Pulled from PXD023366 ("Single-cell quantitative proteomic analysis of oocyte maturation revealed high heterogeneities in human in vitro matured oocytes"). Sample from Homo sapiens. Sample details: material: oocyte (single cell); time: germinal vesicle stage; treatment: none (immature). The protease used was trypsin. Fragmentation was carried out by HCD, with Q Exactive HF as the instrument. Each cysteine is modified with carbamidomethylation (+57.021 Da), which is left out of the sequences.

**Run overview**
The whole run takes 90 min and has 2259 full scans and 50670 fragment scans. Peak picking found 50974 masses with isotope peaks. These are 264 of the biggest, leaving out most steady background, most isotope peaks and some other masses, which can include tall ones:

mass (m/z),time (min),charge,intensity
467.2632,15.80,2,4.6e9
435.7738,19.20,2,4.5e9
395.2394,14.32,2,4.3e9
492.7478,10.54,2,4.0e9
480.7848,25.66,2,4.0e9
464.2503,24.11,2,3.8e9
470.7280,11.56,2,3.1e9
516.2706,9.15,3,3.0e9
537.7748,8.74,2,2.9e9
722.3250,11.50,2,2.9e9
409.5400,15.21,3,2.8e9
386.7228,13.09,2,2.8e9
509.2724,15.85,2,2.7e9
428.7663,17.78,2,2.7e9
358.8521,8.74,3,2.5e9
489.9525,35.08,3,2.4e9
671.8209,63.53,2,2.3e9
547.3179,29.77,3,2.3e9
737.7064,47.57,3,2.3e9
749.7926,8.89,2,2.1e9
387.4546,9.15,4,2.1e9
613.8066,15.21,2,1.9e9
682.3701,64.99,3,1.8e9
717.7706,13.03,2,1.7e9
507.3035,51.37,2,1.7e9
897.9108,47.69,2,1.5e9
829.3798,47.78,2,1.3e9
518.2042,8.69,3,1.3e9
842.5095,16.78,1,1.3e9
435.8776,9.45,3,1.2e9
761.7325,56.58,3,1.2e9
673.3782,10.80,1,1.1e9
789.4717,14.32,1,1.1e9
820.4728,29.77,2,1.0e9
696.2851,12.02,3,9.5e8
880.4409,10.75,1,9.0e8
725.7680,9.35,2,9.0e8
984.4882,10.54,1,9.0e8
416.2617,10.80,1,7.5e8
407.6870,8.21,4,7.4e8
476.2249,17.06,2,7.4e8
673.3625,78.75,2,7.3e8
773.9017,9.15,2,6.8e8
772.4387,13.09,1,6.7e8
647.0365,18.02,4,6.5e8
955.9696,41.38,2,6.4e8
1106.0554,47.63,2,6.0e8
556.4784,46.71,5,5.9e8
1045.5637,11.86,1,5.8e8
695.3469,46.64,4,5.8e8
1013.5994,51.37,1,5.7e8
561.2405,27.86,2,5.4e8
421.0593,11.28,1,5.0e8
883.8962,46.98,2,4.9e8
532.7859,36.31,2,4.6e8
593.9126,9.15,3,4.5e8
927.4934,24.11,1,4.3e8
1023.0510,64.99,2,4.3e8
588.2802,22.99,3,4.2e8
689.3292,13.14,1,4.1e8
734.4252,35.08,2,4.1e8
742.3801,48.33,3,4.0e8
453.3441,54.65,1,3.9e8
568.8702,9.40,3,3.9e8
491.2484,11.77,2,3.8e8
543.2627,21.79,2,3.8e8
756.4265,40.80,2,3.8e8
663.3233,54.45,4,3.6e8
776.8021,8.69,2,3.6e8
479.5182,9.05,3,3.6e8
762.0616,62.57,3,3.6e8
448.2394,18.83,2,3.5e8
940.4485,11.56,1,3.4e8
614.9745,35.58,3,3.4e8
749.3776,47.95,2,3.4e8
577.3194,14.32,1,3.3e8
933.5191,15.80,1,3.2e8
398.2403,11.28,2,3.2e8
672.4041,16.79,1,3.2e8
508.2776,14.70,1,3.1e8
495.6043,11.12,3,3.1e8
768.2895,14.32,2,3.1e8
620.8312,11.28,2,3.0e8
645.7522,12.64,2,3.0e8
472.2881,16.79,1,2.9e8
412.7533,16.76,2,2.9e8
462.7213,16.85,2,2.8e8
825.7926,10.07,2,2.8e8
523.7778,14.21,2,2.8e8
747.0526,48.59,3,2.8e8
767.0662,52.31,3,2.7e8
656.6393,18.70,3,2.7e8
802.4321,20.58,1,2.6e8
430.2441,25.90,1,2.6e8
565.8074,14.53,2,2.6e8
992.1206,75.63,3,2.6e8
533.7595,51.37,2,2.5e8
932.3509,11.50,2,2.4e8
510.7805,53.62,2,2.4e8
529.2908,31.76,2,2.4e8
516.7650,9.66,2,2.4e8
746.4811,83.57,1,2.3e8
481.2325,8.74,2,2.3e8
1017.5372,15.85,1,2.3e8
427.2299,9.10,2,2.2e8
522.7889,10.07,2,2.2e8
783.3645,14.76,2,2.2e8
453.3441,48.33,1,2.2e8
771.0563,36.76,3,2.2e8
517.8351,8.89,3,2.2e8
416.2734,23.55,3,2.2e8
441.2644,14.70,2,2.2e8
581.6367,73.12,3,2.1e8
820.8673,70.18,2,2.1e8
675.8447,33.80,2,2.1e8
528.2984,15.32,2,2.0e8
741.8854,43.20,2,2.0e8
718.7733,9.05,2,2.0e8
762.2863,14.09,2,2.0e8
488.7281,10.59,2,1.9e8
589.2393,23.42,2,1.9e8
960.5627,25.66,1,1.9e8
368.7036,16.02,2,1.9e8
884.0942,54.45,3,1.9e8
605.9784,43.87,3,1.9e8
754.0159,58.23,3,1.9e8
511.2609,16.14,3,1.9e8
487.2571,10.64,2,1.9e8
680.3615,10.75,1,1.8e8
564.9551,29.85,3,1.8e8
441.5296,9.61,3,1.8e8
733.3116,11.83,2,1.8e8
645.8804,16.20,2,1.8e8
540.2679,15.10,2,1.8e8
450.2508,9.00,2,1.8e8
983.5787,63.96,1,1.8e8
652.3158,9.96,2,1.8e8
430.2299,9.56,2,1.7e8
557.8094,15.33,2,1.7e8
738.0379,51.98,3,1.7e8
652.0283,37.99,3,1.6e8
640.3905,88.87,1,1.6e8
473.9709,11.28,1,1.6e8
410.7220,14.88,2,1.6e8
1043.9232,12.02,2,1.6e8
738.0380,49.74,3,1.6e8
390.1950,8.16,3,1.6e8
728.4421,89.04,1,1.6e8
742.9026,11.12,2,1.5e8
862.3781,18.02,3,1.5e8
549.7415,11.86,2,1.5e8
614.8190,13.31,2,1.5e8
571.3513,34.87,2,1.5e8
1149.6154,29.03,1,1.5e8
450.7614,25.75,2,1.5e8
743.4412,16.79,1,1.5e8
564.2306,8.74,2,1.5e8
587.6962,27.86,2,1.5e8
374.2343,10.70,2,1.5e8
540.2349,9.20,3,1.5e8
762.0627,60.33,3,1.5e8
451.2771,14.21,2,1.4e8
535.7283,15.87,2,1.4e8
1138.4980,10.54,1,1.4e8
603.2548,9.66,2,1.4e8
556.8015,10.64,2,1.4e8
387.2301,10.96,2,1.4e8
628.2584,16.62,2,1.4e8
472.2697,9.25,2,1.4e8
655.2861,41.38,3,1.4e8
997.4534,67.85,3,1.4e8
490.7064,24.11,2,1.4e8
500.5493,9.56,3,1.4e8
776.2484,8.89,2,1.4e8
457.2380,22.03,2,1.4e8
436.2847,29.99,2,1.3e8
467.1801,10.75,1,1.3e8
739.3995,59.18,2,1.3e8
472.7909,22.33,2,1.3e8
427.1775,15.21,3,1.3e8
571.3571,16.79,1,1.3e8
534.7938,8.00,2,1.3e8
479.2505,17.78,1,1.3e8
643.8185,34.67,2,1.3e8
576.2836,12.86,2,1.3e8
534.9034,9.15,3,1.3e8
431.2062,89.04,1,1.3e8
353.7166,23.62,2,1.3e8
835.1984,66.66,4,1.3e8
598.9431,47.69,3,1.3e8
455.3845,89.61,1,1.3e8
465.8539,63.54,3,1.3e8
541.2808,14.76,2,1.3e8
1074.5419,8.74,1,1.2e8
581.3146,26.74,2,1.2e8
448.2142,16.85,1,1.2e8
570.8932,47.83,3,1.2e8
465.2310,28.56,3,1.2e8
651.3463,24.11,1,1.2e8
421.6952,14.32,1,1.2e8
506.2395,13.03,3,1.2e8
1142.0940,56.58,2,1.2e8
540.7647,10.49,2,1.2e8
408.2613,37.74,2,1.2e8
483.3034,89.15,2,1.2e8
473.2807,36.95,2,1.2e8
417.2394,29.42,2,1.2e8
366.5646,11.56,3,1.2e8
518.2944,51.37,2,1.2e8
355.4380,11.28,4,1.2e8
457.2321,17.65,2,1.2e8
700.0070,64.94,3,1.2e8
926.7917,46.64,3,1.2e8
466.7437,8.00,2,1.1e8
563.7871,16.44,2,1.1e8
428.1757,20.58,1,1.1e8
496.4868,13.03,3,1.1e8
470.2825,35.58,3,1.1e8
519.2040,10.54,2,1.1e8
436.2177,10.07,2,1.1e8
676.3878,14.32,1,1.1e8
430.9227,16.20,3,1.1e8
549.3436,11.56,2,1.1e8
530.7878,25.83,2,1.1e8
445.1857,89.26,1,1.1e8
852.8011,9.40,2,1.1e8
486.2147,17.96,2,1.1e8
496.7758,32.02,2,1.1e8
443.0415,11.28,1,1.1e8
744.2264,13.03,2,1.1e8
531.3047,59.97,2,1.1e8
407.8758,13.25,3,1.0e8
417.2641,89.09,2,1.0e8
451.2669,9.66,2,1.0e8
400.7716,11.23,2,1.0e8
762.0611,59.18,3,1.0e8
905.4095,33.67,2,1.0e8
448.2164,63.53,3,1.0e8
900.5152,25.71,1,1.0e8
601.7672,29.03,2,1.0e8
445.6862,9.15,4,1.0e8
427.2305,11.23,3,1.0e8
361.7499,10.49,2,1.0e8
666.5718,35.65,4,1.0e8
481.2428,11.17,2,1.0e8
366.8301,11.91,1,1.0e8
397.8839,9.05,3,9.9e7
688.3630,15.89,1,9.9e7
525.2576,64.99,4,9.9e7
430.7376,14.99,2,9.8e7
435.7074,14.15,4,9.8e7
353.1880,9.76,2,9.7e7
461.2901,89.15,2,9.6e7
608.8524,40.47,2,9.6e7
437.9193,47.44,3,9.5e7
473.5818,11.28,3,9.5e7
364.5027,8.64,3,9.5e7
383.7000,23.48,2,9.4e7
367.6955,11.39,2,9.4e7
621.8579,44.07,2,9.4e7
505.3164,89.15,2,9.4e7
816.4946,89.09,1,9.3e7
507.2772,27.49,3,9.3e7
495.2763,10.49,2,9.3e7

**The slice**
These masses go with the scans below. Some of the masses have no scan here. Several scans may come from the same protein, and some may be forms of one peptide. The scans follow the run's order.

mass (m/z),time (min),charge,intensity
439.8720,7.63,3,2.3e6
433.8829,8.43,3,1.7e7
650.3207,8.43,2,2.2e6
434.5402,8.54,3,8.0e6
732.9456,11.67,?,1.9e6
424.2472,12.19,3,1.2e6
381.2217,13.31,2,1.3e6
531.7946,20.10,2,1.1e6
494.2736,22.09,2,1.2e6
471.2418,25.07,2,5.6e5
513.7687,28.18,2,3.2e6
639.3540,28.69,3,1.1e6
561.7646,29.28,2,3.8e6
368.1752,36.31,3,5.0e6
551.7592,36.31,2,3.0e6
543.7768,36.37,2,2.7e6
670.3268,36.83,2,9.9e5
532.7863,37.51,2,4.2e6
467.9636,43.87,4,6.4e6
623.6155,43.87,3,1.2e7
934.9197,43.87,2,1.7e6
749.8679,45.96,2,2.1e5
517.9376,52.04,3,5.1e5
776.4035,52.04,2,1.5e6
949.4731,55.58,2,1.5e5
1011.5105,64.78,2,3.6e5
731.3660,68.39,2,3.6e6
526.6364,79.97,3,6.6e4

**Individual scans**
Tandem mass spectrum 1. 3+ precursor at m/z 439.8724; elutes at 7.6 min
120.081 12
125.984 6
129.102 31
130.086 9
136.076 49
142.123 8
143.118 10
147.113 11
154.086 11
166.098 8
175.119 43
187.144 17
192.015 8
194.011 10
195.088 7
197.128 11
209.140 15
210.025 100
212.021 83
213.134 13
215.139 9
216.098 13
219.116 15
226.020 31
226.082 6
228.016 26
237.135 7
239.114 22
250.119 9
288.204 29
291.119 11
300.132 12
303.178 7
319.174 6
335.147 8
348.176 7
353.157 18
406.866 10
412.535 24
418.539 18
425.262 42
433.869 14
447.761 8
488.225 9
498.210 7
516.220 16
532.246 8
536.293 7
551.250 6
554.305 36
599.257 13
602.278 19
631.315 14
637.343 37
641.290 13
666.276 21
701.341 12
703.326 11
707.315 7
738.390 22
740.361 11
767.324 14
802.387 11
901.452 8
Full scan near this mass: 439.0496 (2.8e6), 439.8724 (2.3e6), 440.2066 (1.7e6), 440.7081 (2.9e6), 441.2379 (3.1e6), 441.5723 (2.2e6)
Peptide: HTNYTM[Oxidation]EHIR [confident]
Fragment assignments:
Y immonium	136.08
y1	175.12
y3++	213.13
b2	239.11
y2	288.20
b5-H2O++	300.13
b3-H2O	335.15
b3	353.16
p-CH4SO+++	418.54
y3	425.26
p-H2O+++	433.87
a4	488.23
b4-H2O	498.21
b4	516.22
y4-H2O	536.29
y4	554.31
b5-H2O	599.26
y5-CH4SO	637.34
y5	701.34
y6-CH4SO	738.39
y6	802.39
y7-CH4SO	901.45

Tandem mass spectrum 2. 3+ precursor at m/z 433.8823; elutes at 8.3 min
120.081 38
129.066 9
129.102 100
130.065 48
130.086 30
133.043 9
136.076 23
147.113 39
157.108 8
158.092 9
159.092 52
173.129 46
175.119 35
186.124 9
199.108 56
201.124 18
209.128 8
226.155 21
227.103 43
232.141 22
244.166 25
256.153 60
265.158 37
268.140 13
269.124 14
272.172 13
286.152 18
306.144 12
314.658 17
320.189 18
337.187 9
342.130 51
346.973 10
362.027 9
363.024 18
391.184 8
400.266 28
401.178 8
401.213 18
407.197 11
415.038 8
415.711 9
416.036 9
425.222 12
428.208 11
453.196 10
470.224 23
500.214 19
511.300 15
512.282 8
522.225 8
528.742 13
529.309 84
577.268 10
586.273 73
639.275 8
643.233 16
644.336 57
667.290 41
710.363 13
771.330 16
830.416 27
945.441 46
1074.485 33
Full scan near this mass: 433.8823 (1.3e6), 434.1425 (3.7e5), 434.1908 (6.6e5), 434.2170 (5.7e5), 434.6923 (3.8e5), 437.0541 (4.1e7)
Peptide: KPEDWDERPK [confident]
Fragment assignments:
y1-H2O	129.10
y1-NH3	130.09
y1	147.11
W immonium	159.09
b2-NH3	209.13
b2	226.16
b4-NH3++	227.10
y2	244.17
y4-H2O++	256.15
y4++	265.16
internal ER-H2O	268.14
internal ER	286.15
b3-H2O	337.19
internal PED	342.13
y9+++	391.18
y3	400.27
internal DER	401.18
y6-NH3++	407.20
y6++	415.71
p-NH3+++	428.21
b4-NH3	453.20
b4	470.22
y4-H2O	511.30
y4-NH3	512.28
b8++	528.74
y4	529.31
b9++	577.27
y9++	586.27
b5-NH3	639.28
internal PEDWD	643.23
y5	644.34
b6	771.33
y6	830.42
y7	945.44
y8	1074.49

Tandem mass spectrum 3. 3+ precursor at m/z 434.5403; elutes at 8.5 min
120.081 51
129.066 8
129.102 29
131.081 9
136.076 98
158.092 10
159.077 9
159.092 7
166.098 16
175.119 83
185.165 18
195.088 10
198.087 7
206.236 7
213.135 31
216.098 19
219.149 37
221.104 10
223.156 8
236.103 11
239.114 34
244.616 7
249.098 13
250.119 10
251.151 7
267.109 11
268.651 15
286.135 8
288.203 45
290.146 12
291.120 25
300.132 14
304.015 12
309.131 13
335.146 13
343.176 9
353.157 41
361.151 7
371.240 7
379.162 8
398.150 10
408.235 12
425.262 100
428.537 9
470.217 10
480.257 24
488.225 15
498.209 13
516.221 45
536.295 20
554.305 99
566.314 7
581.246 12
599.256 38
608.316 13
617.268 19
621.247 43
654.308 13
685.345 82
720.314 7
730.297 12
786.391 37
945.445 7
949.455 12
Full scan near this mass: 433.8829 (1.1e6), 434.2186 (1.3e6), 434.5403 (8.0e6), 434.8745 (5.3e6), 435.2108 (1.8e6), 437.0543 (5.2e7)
Against scan 1, the neutral mass is about 16.00 Da lighter. The peaks in common include scan 1's b2, b3, b4, y1, y2, y3, y3++ and y4. Moved by the same mass: that scan's y5 to 685.35, y6 to 786.39.
Peptide: HTNYTMEHIR [confident]
Fragment assignments:
Y immonium	136.08
y1-NH3	158.09
y1	175.12
internal TN-H2O	198.09
y3++	213.14
internal TN	216.10
b2-H2O	221.10
internal HI-CO	223.16
b2	239.11
internal EH-H2O	249.10
internal HI	251.15
internal EH	267.11
y4-H2O++	268.65
y2	288.20
b5-H2O++	300.13
b3-H2O	335.15
y5++	343.18
b3	353.16
internal TNY-H2O	361.15
internal TNY	379.16
internal MEH	398.15
y3-NH3	408.24
y3	425.26
p-H2O+++	428.54
a4	488.23
b4-H2O	498.21
b4	516.22
y4-H2O	536.30
y4	554.31
b5-H2O	599.26
b5	617.27
y5	685.35
b6-H2O	730.30
y6	786.39
y7	949.46

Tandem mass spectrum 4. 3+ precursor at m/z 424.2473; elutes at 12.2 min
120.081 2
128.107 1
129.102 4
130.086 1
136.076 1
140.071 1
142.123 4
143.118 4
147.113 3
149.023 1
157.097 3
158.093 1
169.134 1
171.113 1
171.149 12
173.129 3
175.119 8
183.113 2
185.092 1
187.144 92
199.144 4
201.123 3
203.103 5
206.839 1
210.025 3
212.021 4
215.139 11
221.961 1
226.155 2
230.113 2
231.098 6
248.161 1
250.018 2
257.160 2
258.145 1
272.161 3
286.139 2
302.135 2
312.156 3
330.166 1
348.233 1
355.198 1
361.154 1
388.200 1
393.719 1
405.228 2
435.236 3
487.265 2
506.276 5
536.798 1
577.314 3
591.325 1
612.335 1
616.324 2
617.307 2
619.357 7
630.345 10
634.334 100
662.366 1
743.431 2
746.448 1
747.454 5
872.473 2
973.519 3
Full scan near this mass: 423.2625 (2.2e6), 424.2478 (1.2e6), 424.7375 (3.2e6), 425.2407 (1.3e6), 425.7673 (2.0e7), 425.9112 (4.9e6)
Peptide: VVVTEIPKEEK [probable]
Fragment assignments:
y1-H2O	129.10
y1-NH3	130.09
y1	147.11
a2	171.15
b2	199.14
y3++	203.10
y2-H2O	258.15
y8++	487.27
y9++	536.80
y5-H2O	612.34
y5	630.35
y6	743.43
y7	872.47
y8	973.52

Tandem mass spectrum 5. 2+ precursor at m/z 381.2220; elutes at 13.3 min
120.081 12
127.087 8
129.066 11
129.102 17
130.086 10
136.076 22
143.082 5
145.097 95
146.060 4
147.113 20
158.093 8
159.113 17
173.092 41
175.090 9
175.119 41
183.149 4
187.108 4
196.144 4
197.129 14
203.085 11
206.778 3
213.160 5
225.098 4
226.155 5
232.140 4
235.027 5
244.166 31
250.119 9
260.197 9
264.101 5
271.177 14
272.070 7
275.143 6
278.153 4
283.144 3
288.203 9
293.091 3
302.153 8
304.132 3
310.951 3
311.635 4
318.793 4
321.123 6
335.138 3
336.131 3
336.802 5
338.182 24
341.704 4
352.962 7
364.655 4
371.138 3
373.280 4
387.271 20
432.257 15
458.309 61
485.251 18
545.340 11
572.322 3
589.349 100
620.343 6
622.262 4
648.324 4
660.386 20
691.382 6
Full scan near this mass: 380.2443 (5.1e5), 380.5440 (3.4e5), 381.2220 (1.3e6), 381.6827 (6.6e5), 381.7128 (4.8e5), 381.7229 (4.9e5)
Peptide: TAMAVLR [confident]
Fragment assignments:
a2	145.10
y1-NH3	158.09
b2	173.09
internal AM-CO	175.09
y1	175.12
internal AM	203.09
internal VL	213.16
y2-NH3	271.18
y2	288.20
internal MAV	302.15
b3	304.13
y3	387.27
y4	458.31
y5-NH3	572.32
y5	589.35
y6	660.39

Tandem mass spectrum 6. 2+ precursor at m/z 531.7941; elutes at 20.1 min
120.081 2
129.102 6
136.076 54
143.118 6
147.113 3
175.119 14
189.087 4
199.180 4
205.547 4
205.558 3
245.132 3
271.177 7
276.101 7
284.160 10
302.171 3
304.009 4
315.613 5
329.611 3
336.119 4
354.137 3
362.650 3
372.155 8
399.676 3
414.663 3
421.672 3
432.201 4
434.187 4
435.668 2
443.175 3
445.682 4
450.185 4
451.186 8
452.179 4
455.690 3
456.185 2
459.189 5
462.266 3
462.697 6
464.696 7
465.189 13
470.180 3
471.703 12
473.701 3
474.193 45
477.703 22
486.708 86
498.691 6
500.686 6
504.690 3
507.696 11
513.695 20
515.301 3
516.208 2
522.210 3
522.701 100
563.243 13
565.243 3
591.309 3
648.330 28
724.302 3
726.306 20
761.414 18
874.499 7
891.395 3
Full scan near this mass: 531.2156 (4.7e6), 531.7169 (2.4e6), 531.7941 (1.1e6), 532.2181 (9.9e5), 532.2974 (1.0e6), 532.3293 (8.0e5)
Peptide: STIIGESISR [probable]
Fragment assignments:
y1	175.12
b2	189.09
b3-H2O	284.16
b3	302.17
y4	462.27
y5	591.31
y6	648.33
y7	761.41
y8	874.50

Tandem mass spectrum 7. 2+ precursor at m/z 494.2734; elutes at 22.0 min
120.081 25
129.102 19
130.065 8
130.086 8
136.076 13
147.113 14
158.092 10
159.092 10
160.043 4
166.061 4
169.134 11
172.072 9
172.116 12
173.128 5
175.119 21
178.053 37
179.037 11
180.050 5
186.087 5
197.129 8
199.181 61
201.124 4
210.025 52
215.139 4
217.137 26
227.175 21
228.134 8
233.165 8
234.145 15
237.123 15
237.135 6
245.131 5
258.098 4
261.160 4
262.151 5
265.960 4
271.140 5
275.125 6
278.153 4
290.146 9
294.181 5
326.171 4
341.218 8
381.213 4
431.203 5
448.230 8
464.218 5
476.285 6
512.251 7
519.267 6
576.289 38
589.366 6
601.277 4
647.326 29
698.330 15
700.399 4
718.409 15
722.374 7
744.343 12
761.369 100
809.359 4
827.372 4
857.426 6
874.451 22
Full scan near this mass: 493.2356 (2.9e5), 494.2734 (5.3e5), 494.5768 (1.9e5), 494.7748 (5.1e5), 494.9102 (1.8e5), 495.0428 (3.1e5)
Peptide: ILNAGAWSR [confident]
Fragment assignments:
y1-NH3	158.09
W immonium	159.09
y1	175.12
internal NA	186.09
a2	199.18
b2	227.18
internal LN	228.13
y2	262.15
b3	341.22
y3-NH3	431.20
y3	448.23
y4	519.27
y5	576.29
y6	647.33
y7-NH3	744.34
y7	761.37
y8-NH3	857.43
y8	874.45
Likely also present: MIVDPVEPHGEMK [z=3] - y1 147.11, b2 245.13, y2 278.15, y4 464.22, y5 601.28, y6 698.33, y7 827.37

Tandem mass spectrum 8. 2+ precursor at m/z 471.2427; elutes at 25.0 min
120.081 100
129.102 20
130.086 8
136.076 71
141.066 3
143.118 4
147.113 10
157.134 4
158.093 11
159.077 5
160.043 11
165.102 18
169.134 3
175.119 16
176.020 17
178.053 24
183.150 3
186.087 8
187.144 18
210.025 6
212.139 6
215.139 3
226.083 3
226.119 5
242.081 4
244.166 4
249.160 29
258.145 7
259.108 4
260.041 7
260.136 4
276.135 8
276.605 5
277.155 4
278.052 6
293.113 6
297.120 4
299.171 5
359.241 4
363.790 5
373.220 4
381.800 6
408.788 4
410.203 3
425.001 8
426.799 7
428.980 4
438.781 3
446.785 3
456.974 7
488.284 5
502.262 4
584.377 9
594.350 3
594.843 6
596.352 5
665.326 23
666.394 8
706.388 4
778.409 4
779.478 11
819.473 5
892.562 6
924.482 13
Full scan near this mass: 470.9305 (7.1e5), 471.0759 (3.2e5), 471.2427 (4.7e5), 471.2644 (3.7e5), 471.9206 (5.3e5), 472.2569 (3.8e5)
Peptide: LYYETPR [probable]
Fragment assignments:
Y immonium	136.08
y1-NH3	158.09
y1	175.12
a2	249.16
b2	277.16
y3	373.22
y4	502.26
y5	665.33

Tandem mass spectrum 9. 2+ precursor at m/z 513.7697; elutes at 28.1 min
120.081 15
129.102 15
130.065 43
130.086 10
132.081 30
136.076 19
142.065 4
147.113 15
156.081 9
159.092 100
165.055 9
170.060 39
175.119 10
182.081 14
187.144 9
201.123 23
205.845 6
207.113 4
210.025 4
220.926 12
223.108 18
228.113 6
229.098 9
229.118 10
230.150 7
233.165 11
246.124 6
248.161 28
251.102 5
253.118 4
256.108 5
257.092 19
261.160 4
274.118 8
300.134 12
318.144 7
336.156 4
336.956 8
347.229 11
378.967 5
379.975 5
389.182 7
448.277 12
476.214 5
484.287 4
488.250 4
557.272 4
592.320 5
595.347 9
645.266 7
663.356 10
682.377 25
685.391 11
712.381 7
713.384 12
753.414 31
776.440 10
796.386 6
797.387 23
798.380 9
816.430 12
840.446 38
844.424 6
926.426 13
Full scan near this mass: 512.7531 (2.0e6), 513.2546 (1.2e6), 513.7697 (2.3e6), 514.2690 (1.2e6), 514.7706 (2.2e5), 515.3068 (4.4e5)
Peptide: WSASFTVTK [confident]
Fragment assignments:
F immonium	120.08
y1-H2O	129.10
y1-NH3	130.09
y1	147.11
W immonium	159.09
y2-H2O	230.15
a2	246.12
y2	248.16
b2-H2O	256.11
b2	274.12
internal SFT-H2O	318.14
internal SFT	336.16
y3	347.23
y4	448.28
y5	595.35
y6	682.38
y7	753.41
y8	840.45

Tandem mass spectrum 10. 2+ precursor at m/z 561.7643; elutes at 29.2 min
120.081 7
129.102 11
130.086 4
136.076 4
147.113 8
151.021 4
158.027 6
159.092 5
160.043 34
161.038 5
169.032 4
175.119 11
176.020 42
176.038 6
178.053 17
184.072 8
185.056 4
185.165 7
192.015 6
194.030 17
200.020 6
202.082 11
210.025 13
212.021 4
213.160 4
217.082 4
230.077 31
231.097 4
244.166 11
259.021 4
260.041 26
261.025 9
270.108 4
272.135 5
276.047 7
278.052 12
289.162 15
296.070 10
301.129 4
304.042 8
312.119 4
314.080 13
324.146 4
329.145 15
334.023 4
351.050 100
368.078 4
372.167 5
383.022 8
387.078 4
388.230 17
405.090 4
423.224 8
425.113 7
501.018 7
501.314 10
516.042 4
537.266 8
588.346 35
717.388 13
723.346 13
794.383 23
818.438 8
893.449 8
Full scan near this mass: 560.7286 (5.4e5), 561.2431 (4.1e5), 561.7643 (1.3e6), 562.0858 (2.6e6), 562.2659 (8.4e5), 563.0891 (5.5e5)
Peptide: NDVAWNFEK [confident]
Fragment assignments:
F immonium	120.08
y1-H2O	129.10
y1-NH3	130.09
y1	147.11
W immonium	159.09
a2	202.08
b2	230.08
b3-NH3	312.12
b3	329.15
y3	423.22
y4	537.27
y5	723.35
y6	794.38
y7	893.45

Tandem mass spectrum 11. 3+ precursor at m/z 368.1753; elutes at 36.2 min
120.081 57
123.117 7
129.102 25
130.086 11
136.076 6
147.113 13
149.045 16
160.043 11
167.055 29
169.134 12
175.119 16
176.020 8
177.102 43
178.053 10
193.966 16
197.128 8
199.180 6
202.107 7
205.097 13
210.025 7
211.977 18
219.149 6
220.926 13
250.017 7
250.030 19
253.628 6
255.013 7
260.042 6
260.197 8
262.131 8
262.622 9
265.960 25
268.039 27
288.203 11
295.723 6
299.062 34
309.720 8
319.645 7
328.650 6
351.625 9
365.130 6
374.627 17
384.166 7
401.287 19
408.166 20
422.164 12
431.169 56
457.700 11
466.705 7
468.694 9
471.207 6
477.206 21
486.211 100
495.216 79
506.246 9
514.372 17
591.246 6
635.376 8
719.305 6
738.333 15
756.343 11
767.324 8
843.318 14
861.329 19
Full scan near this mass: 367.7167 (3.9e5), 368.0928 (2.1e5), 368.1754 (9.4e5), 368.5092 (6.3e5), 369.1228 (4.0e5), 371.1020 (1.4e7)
Peptide: LGFEDGSVLK with a calcium ion in place of two protons (+37.947 Da); the site is not settled [probable]
Fragment assignments:
F immonium	120.08
y1-H2O	129.10
y1-NH3	130.09
y1	147.11
y2	260.20
y6-H2O++	319.65
y6++	328.65
y7-H2O++	384.17
y8-H2O++	457.70
y8++	466.71
y9-H2O++	486.21
y9++	495.22
y7-H2O	767.32
b8	843.32

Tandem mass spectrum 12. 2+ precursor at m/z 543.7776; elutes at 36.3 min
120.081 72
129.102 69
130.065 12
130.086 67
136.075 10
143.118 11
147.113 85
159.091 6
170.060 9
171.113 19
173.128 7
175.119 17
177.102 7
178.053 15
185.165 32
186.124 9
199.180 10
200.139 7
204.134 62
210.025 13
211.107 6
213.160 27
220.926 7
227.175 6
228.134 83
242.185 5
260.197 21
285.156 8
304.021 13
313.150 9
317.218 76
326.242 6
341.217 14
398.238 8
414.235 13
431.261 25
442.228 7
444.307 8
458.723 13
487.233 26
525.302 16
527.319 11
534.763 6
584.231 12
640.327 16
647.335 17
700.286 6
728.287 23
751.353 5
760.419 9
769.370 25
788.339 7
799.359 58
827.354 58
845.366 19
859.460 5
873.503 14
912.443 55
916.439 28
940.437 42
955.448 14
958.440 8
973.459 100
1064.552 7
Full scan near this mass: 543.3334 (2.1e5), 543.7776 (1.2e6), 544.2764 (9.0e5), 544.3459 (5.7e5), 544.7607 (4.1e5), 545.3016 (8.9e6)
Against scan 11, the neutral mass is about 15.96 Da lighter. Recurring here: that scan's y1 and y2. Shifted by that mass, divided by the ion's charge: that scan's b8 to 827.35, y8++ to 458.72, y9++ to 487.23.
Peptide: LGFEDGSVLK with a sodium ion in place of a proton (+21.982 Da); the site is not settled [probable]
Fragment assignments:
F immonium	120.08
y1-H2O	129.10
y1-NH3	130.09
a2	143.12
y1	147.11
b2	171.11
internal VL-CO	185.17
internal VL	213.16
y2-H2O	242.19
y2	260.20
y8++	458.72
y9++	487.23
b5	584.23
y6	640.33
b7	728.29
y7-H2O	751.35
y7	769.37
a8	799.36
b8	827.35
a9	912.44
y8	916.44
b9	940.44
y9-H2O	955.45
y9	973.46

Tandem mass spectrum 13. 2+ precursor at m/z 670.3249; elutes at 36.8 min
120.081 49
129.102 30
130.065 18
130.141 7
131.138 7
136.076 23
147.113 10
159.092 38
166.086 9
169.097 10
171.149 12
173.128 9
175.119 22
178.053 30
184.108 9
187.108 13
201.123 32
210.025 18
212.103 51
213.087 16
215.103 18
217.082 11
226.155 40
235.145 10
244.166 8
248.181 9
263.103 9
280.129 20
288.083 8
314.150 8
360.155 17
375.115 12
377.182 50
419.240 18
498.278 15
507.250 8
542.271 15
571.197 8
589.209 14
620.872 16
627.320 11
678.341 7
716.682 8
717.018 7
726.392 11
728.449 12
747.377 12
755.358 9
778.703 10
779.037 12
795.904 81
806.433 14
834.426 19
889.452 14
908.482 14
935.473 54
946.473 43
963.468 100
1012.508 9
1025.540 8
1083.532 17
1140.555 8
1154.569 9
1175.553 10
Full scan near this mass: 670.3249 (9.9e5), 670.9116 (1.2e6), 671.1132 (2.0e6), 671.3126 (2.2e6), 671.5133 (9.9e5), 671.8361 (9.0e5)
Peptide: YVRPGGGFEPNF [probable]
Fragment assignments:
F immonium	120.08
Y immonium	136.08
y1	166.09
internal PGG	212.10
a2	235.15
y2-NH3	263.10
y2	280.13
y3-NH3	360.16
y3	377.18
b3	419.24
b4-H2O	498.28
a8	806.43
b8	834.43
a9	935.47
b9	963.47

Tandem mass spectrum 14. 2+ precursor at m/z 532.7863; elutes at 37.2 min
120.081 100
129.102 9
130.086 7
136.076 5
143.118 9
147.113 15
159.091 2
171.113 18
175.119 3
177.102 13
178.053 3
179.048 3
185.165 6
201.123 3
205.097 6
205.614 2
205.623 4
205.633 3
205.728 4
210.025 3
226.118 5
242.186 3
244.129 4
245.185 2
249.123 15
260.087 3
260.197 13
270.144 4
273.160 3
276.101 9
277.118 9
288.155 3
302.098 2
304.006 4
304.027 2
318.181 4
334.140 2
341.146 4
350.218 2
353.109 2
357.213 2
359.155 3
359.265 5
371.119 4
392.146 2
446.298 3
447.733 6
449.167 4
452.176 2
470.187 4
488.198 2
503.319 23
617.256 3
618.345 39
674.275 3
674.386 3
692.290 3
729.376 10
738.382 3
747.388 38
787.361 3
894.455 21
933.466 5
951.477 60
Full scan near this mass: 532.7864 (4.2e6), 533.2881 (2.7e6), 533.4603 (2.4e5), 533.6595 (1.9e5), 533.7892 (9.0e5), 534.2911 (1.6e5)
Compared with scan 12, this peptide measures about 21.98 Da lighter. The peaks in common include that scan's b2, y1 and y2. Shifted by that mass, divided by the ion's charge: scan 12's y6 to 618.35, y7 to 747.39, y8 to 894.46, y8++ to 447.73, y9 to 951.48.
Peptide: LGFEDGSVLK [confident]
Fragment assignments:
F immonium	120.08
y1-H2O	129.10
y1-NH3	130.09
a2	143.12
y1	147.11
b2	171.11
internal GF-CO	177.10
internal GF	205.10
internal GSV-H2O	226.12
y2-H2O	242.19
internal GSV	244.13
internal FE-CO	249.12
internal DGS	260.09
y2	260.20
internal FE	277.12
internal EDG	302.10
b3	318.18
internal GFE	334.14
internal GSVL	357.21
internal DGSV	359.16
y3	359.27
internal FED	392.15
y4	446.30
y8++	447.73
internal GFED	449.17
y5	503.32
y6	618.35
y7-H2O	729.38
y7	747.39
b8-H2O	787.36
y8	894.46
y9-H2O	933.47
y9	951.48

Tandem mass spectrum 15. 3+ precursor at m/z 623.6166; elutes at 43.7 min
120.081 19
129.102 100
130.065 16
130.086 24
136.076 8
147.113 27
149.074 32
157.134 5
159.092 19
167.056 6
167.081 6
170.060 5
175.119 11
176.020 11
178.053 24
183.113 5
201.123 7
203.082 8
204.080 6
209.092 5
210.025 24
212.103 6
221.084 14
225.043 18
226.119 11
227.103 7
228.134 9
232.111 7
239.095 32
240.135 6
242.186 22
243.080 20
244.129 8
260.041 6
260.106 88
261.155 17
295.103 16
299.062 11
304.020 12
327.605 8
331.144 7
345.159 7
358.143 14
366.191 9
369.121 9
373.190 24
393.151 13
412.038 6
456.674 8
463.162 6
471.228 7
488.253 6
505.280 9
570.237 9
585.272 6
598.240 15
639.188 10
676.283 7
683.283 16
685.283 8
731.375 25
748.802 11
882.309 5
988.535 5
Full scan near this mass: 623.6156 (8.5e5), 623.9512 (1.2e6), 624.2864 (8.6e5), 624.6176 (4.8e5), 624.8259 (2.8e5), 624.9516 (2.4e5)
Peptide: unidentified

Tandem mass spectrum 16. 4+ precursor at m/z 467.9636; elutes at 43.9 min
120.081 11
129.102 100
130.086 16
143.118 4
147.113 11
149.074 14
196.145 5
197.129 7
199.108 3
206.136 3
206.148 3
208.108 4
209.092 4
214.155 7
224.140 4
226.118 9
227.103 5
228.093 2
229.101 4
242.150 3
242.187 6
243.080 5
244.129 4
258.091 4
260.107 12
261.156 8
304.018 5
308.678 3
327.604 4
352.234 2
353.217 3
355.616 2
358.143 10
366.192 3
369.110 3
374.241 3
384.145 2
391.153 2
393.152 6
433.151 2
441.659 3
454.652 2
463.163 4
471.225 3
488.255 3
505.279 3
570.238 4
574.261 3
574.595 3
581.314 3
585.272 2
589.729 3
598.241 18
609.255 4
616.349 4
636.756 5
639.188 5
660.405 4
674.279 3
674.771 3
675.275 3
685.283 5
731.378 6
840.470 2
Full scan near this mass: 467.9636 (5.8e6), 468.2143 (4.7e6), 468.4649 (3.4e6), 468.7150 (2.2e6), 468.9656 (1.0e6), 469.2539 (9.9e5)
Peptide: MQLKPMEINPEMLNK plus an iron(III) ion in place of three protons (+52.911 Da), site not determined [possible]
Fragment assignments:
y1-H2O	129.10
y1-NH3	130.09
y1	147.11
b2-NH3	243.08
y2-NH3	244.13
b2	260.11
y2	261.16
internal PEM	358.14
y6++	366.19
y3	374.24
internal PEML	471.23
y4-NH3	488.26
y4	505.28
b5-NH3	581.31
internal PEMLN	585.27
b10-H2O++	609.26
y6	731.38

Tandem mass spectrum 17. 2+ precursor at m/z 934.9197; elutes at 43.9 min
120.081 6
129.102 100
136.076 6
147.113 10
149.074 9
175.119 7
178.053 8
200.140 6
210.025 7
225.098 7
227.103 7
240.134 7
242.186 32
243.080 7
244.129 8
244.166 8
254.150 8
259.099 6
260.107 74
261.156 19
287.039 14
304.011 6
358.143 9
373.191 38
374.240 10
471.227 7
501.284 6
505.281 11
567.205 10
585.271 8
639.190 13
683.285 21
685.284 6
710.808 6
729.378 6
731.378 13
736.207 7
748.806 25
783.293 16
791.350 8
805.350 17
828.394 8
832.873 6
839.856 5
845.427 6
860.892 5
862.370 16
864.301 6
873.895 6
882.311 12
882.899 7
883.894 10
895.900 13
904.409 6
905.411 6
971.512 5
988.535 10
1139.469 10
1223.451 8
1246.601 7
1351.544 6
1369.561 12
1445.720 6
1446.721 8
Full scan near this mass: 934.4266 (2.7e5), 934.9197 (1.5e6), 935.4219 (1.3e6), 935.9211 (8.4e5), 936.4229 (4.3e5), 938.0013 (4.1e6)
Peptide: MQLKPMEINPEMLNK with an iron(III) ion in place of three protons (+52.911 Da); the site is not settled [probable]
Fragment assignments:
y1-H2O	129.10
y1	147.11
b2-NH3	243.08
y2-NH3	244.13
b2	260.11
y2	261.16
internal PME	358.14
b3	373.19
y3	374.24
internal PMEI	471.23
b4	501.28
y4	505.28
internal PMEIN	585.27
b6	729.38
y14-NH3++	860.89
b8	971.51

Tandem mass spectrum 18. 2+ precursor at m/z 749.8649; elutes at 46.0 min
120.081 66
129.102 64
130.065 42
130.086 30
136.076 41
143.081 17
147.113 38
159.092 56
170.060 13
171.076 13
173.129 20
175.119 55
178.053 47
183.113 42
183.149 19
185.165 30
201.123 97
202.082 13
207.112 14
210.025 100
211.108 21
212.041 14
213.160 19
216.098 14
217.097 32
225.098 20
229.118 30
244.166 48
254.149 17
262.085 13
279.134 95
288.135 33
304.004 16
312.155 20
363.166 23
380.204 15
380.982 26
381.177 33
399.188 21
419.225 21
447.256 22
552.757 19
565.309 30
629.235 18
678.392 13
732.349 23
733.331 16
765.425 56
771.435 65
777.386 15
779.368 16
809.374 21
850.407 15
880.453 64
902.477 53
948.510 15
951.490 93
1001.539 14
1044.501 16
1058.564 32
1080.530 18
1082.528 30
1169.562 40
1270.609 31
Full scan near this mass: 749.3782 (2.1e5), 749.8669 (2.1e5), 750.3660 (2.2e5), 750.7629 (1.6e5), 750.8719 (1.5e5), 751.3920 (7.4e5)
Peptide: EVTSMADSLYNIR [confident]
Fragment assignments:
Y immonium	136.08
y1	175.12
a2	201.12
b2-H2O	211.11
b2	229.12
b3-H2O	312.16
b4-H2O	399.19
y4	565.31
y5	678.39
y6	765.43
y7	880.45
y8	951.49
y9	1082.53
y10	1169.56
y11	1270.61

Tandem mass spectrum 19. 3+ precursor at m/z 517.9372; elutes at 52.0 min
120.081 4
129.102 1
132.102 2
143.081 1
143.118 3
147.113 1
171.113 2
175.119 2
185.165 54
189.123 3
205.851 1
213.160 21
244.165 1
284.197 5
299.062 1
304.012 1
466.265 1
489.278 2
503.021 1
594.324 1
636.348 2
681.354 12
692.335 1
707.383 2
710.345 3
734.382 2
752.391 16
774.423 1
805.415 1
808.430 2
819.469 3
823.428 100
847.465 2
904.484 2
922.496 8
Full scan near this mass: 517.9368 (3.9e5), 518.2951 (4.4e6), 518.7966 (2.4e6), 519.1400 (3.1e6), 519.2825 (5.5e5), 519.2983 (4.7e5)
Peptide: LTACQVATAFNLSR [probable]
Fragment assignments:
F immonium	120.08
y1	175.12
y4	489.28
y5	636.35
y6	707.38
y7	808.43

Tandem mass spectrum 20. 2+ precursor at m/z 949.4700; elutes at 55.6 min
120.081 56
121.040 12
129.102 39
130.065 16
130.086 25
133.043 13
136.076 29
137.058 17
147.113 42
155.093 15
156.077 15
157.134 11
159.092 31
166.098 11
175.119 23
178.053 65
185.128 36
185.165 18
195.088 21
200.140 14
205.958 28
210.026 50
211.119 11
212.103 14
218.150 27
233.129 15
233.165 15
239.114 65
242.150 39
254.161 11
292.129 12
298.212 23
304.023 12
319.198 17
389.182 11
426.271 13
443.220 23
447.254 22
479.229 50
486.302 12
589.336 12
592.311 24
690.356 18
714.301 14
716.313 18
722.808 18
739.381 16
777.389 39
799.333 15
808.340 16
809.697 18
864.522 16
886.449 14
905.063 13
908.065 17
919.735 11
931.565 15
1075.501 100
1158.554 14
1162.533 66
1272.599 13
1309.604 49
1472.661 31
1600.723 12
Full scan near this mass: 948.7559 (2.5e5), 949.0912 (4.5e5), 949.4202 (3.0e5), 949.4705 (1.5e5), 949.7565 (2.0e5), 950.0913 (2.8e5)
Peptide: ALIQYFSPYVSADMHR [confident]
Fragment assignments:
F immonium	120.08
Y immonium	136.08
a2	157.13
y1	175.12
b2	185.13
b3	298.21
b4	426.27
y3	443.22
b5	589.34
y6	716.31
y9	1075.50
y10	1162.53
y11	1309.60
y12	1472.66
y13	1600.72

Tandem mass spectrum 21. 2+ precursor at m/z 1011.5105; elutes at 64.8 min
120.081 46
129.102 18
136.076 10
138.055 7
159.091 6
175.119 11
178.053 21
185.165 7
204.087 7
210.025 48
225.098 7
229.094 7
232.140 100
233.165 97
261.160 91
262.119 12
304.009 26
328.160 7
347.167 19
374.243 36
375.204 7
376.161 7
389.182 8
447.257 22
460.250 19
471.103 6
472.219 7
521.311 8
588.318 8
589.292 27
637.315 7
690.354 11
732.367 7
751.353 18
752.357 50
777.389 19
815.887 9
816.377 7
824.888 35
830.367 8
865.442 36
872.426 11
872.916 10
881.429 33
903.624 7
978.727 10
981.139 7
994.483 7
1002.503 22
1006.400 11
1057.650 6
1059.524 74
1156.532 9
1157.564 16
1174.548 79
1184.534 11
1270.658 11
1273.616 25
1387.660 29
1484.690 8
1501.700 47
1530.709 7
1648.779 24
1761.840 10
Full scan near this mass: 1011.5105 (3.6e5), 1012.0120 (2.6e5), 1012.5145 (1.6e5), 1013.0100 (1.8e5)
Peptide: FILFNNVDGHLYELDGR [confident]
Fragment assignments:
F immonium	120.08
Y immonium	136.08
y1	175.12
internal NN	229.09
y2	232.14
a2	233.17
b2	261.16
internal FN	262.12
internal NNV	328.16
y3	347.17
b3	374.24
internal LFN	375.20
internal FNN	376.16
y4	460.25
b4	521.31
y5	589.29
y11++	637.32
b6-NH3	732.37
y13++	751.35
y6	752.36
y14-H2O++	815.89
y14-NH3++	816.38
y14++	824.89
y7	865.44
y15-H2O++	872.43
y15-NH3++	872.92
y15++	881.43
y8	1002.50
y9	1059.52
y10-H2O	1156.53
b10	1157.56
y10	1174.55
b11	1270.66
y11	1273.62
y12	1387.66
y13	1501.70
y14	1648.78
y15	1761.84

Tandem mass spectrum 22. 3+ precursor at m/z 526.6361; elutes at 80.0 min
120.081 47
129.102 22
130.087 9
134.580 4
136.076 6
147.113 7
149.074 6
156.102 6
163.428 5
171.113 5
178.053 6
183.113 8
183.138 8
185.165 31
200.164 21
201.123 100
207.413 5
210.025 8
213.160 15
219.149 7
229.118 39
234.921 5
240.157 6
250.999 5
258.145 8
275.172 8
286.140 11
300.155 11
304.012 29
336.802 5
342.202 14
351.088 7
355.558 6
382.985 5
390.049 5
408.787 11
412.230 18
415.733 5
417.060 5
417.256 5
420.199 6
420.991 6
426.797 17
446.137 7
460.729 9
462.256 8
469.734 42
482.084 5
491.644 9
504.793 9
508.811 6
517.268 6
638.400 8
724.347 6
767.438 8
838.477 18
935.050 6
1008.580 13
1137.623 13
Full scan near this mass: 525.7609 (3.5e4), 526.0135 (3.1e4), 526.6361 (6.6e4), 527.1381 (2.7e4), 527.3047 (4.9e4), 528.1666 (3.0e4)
Peptide: DLLVEGLAEILHQK [confident]
Fragment assignments:
y1-H2O	129.10
y1-NH3	130.09
y1	147.11
a2	201.12
b2	229.12
y2-NH3	258.15
y2	275.17
internal VEG	286.14
internal EGL	300.16
b3	342.20
y3	412.23
y9++	504.79
y5	638.40
y6	767.44
y7	838.48
y9	1008.58
y10	1137.62

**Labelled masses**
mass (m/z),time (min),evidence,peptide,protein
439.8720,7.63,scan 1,HTNYTM[Oxidation]EHIR,ACTN4 (or a close relative)
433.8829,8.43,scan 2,KPEDWDERPK,CANX
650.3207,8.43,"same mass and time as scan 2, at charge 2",KPEDWDERPK,CANX
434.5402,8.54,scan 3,HTNYTMEHIR,ACTN4 (or a close relative)
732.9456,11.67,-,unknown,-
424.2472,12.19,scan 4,VVVTEIPKEEK,HSPD1
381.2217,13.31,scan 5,TAMAVLR,HMOX2
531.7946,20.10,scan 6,STIIGESISR,RARS1
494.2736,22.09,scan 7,ILNAGAWSR,CUL5
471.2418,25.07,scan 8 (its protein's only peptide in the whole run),LYYETPR,ZFTRAF1 (rests on one peptide)
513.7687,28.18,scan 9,WSASFTVTK,COCH
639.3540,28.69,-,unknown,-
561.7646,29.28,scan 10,NDVAWNFEK,GPX1
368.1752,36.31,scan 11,LGFEDGSVLK with a calcium ion in place of two protons (+37.947 Da) (unlocalised),UCHL1
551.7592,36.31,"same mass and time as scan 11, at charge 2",LGFEDGSVLK with a calcium ion in place of two protons (+37.947 Da) (unlocalised),UCHL1
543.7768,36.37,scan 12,"LGFEDGSVLK, carrying a sodium ion in place of a proton (+21.982 Da) at an undetermined site",UCHL1
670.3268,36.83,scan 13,YVRPGGGFEPNF,GPX1
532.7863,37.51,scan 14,LGFEDGSVLK,UCHL1
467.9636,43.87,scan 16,"MQLKPMEINPEMLNK and an iron(III) ion in place of three protons (+52.911 Da), position not fixed by the fragments (only a guess)","UCHL1, if the peptide is right"
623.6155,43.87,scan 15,unknown,-
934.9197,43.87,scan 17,MQLKPMEINPEMLNK + an iron(III) ion in place of three protons (+52.911 Da) (site open),UCHL1
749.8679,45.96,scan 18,EVTSMADSLYNIR,CAMSAP1
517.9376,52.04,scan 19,LTACQVATAFNLSR,ASMTL
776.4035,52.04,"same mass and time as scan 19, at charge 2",LTACQVATAFNLSR,ASMTL
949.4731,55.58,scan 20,ALIQYFSPYVSADMHR,GPS1
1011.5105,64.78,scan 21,FILFNNVDGHLYELDGR,UCHL1
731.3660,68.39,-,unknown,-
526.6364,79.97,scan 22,DLLVEGLAEILHQK,DOP1B

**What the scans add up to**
- Scans 10 and 13: 2 peptides of Glutathione peroxidase 1 (GPX1, P07203). These scans cover residues 98-109 and 158-166 of its 203 residues.
- Scans 11, 12, 14, 17 and 21: 3 peptides of Ubiquitin carboxyl-terminal hydrolase isozyme L1 (UCHL1, P09936). These scans cover residues 1-15, 106-115 and 162-178 of its 223 residues. Scan 16 may belong here too.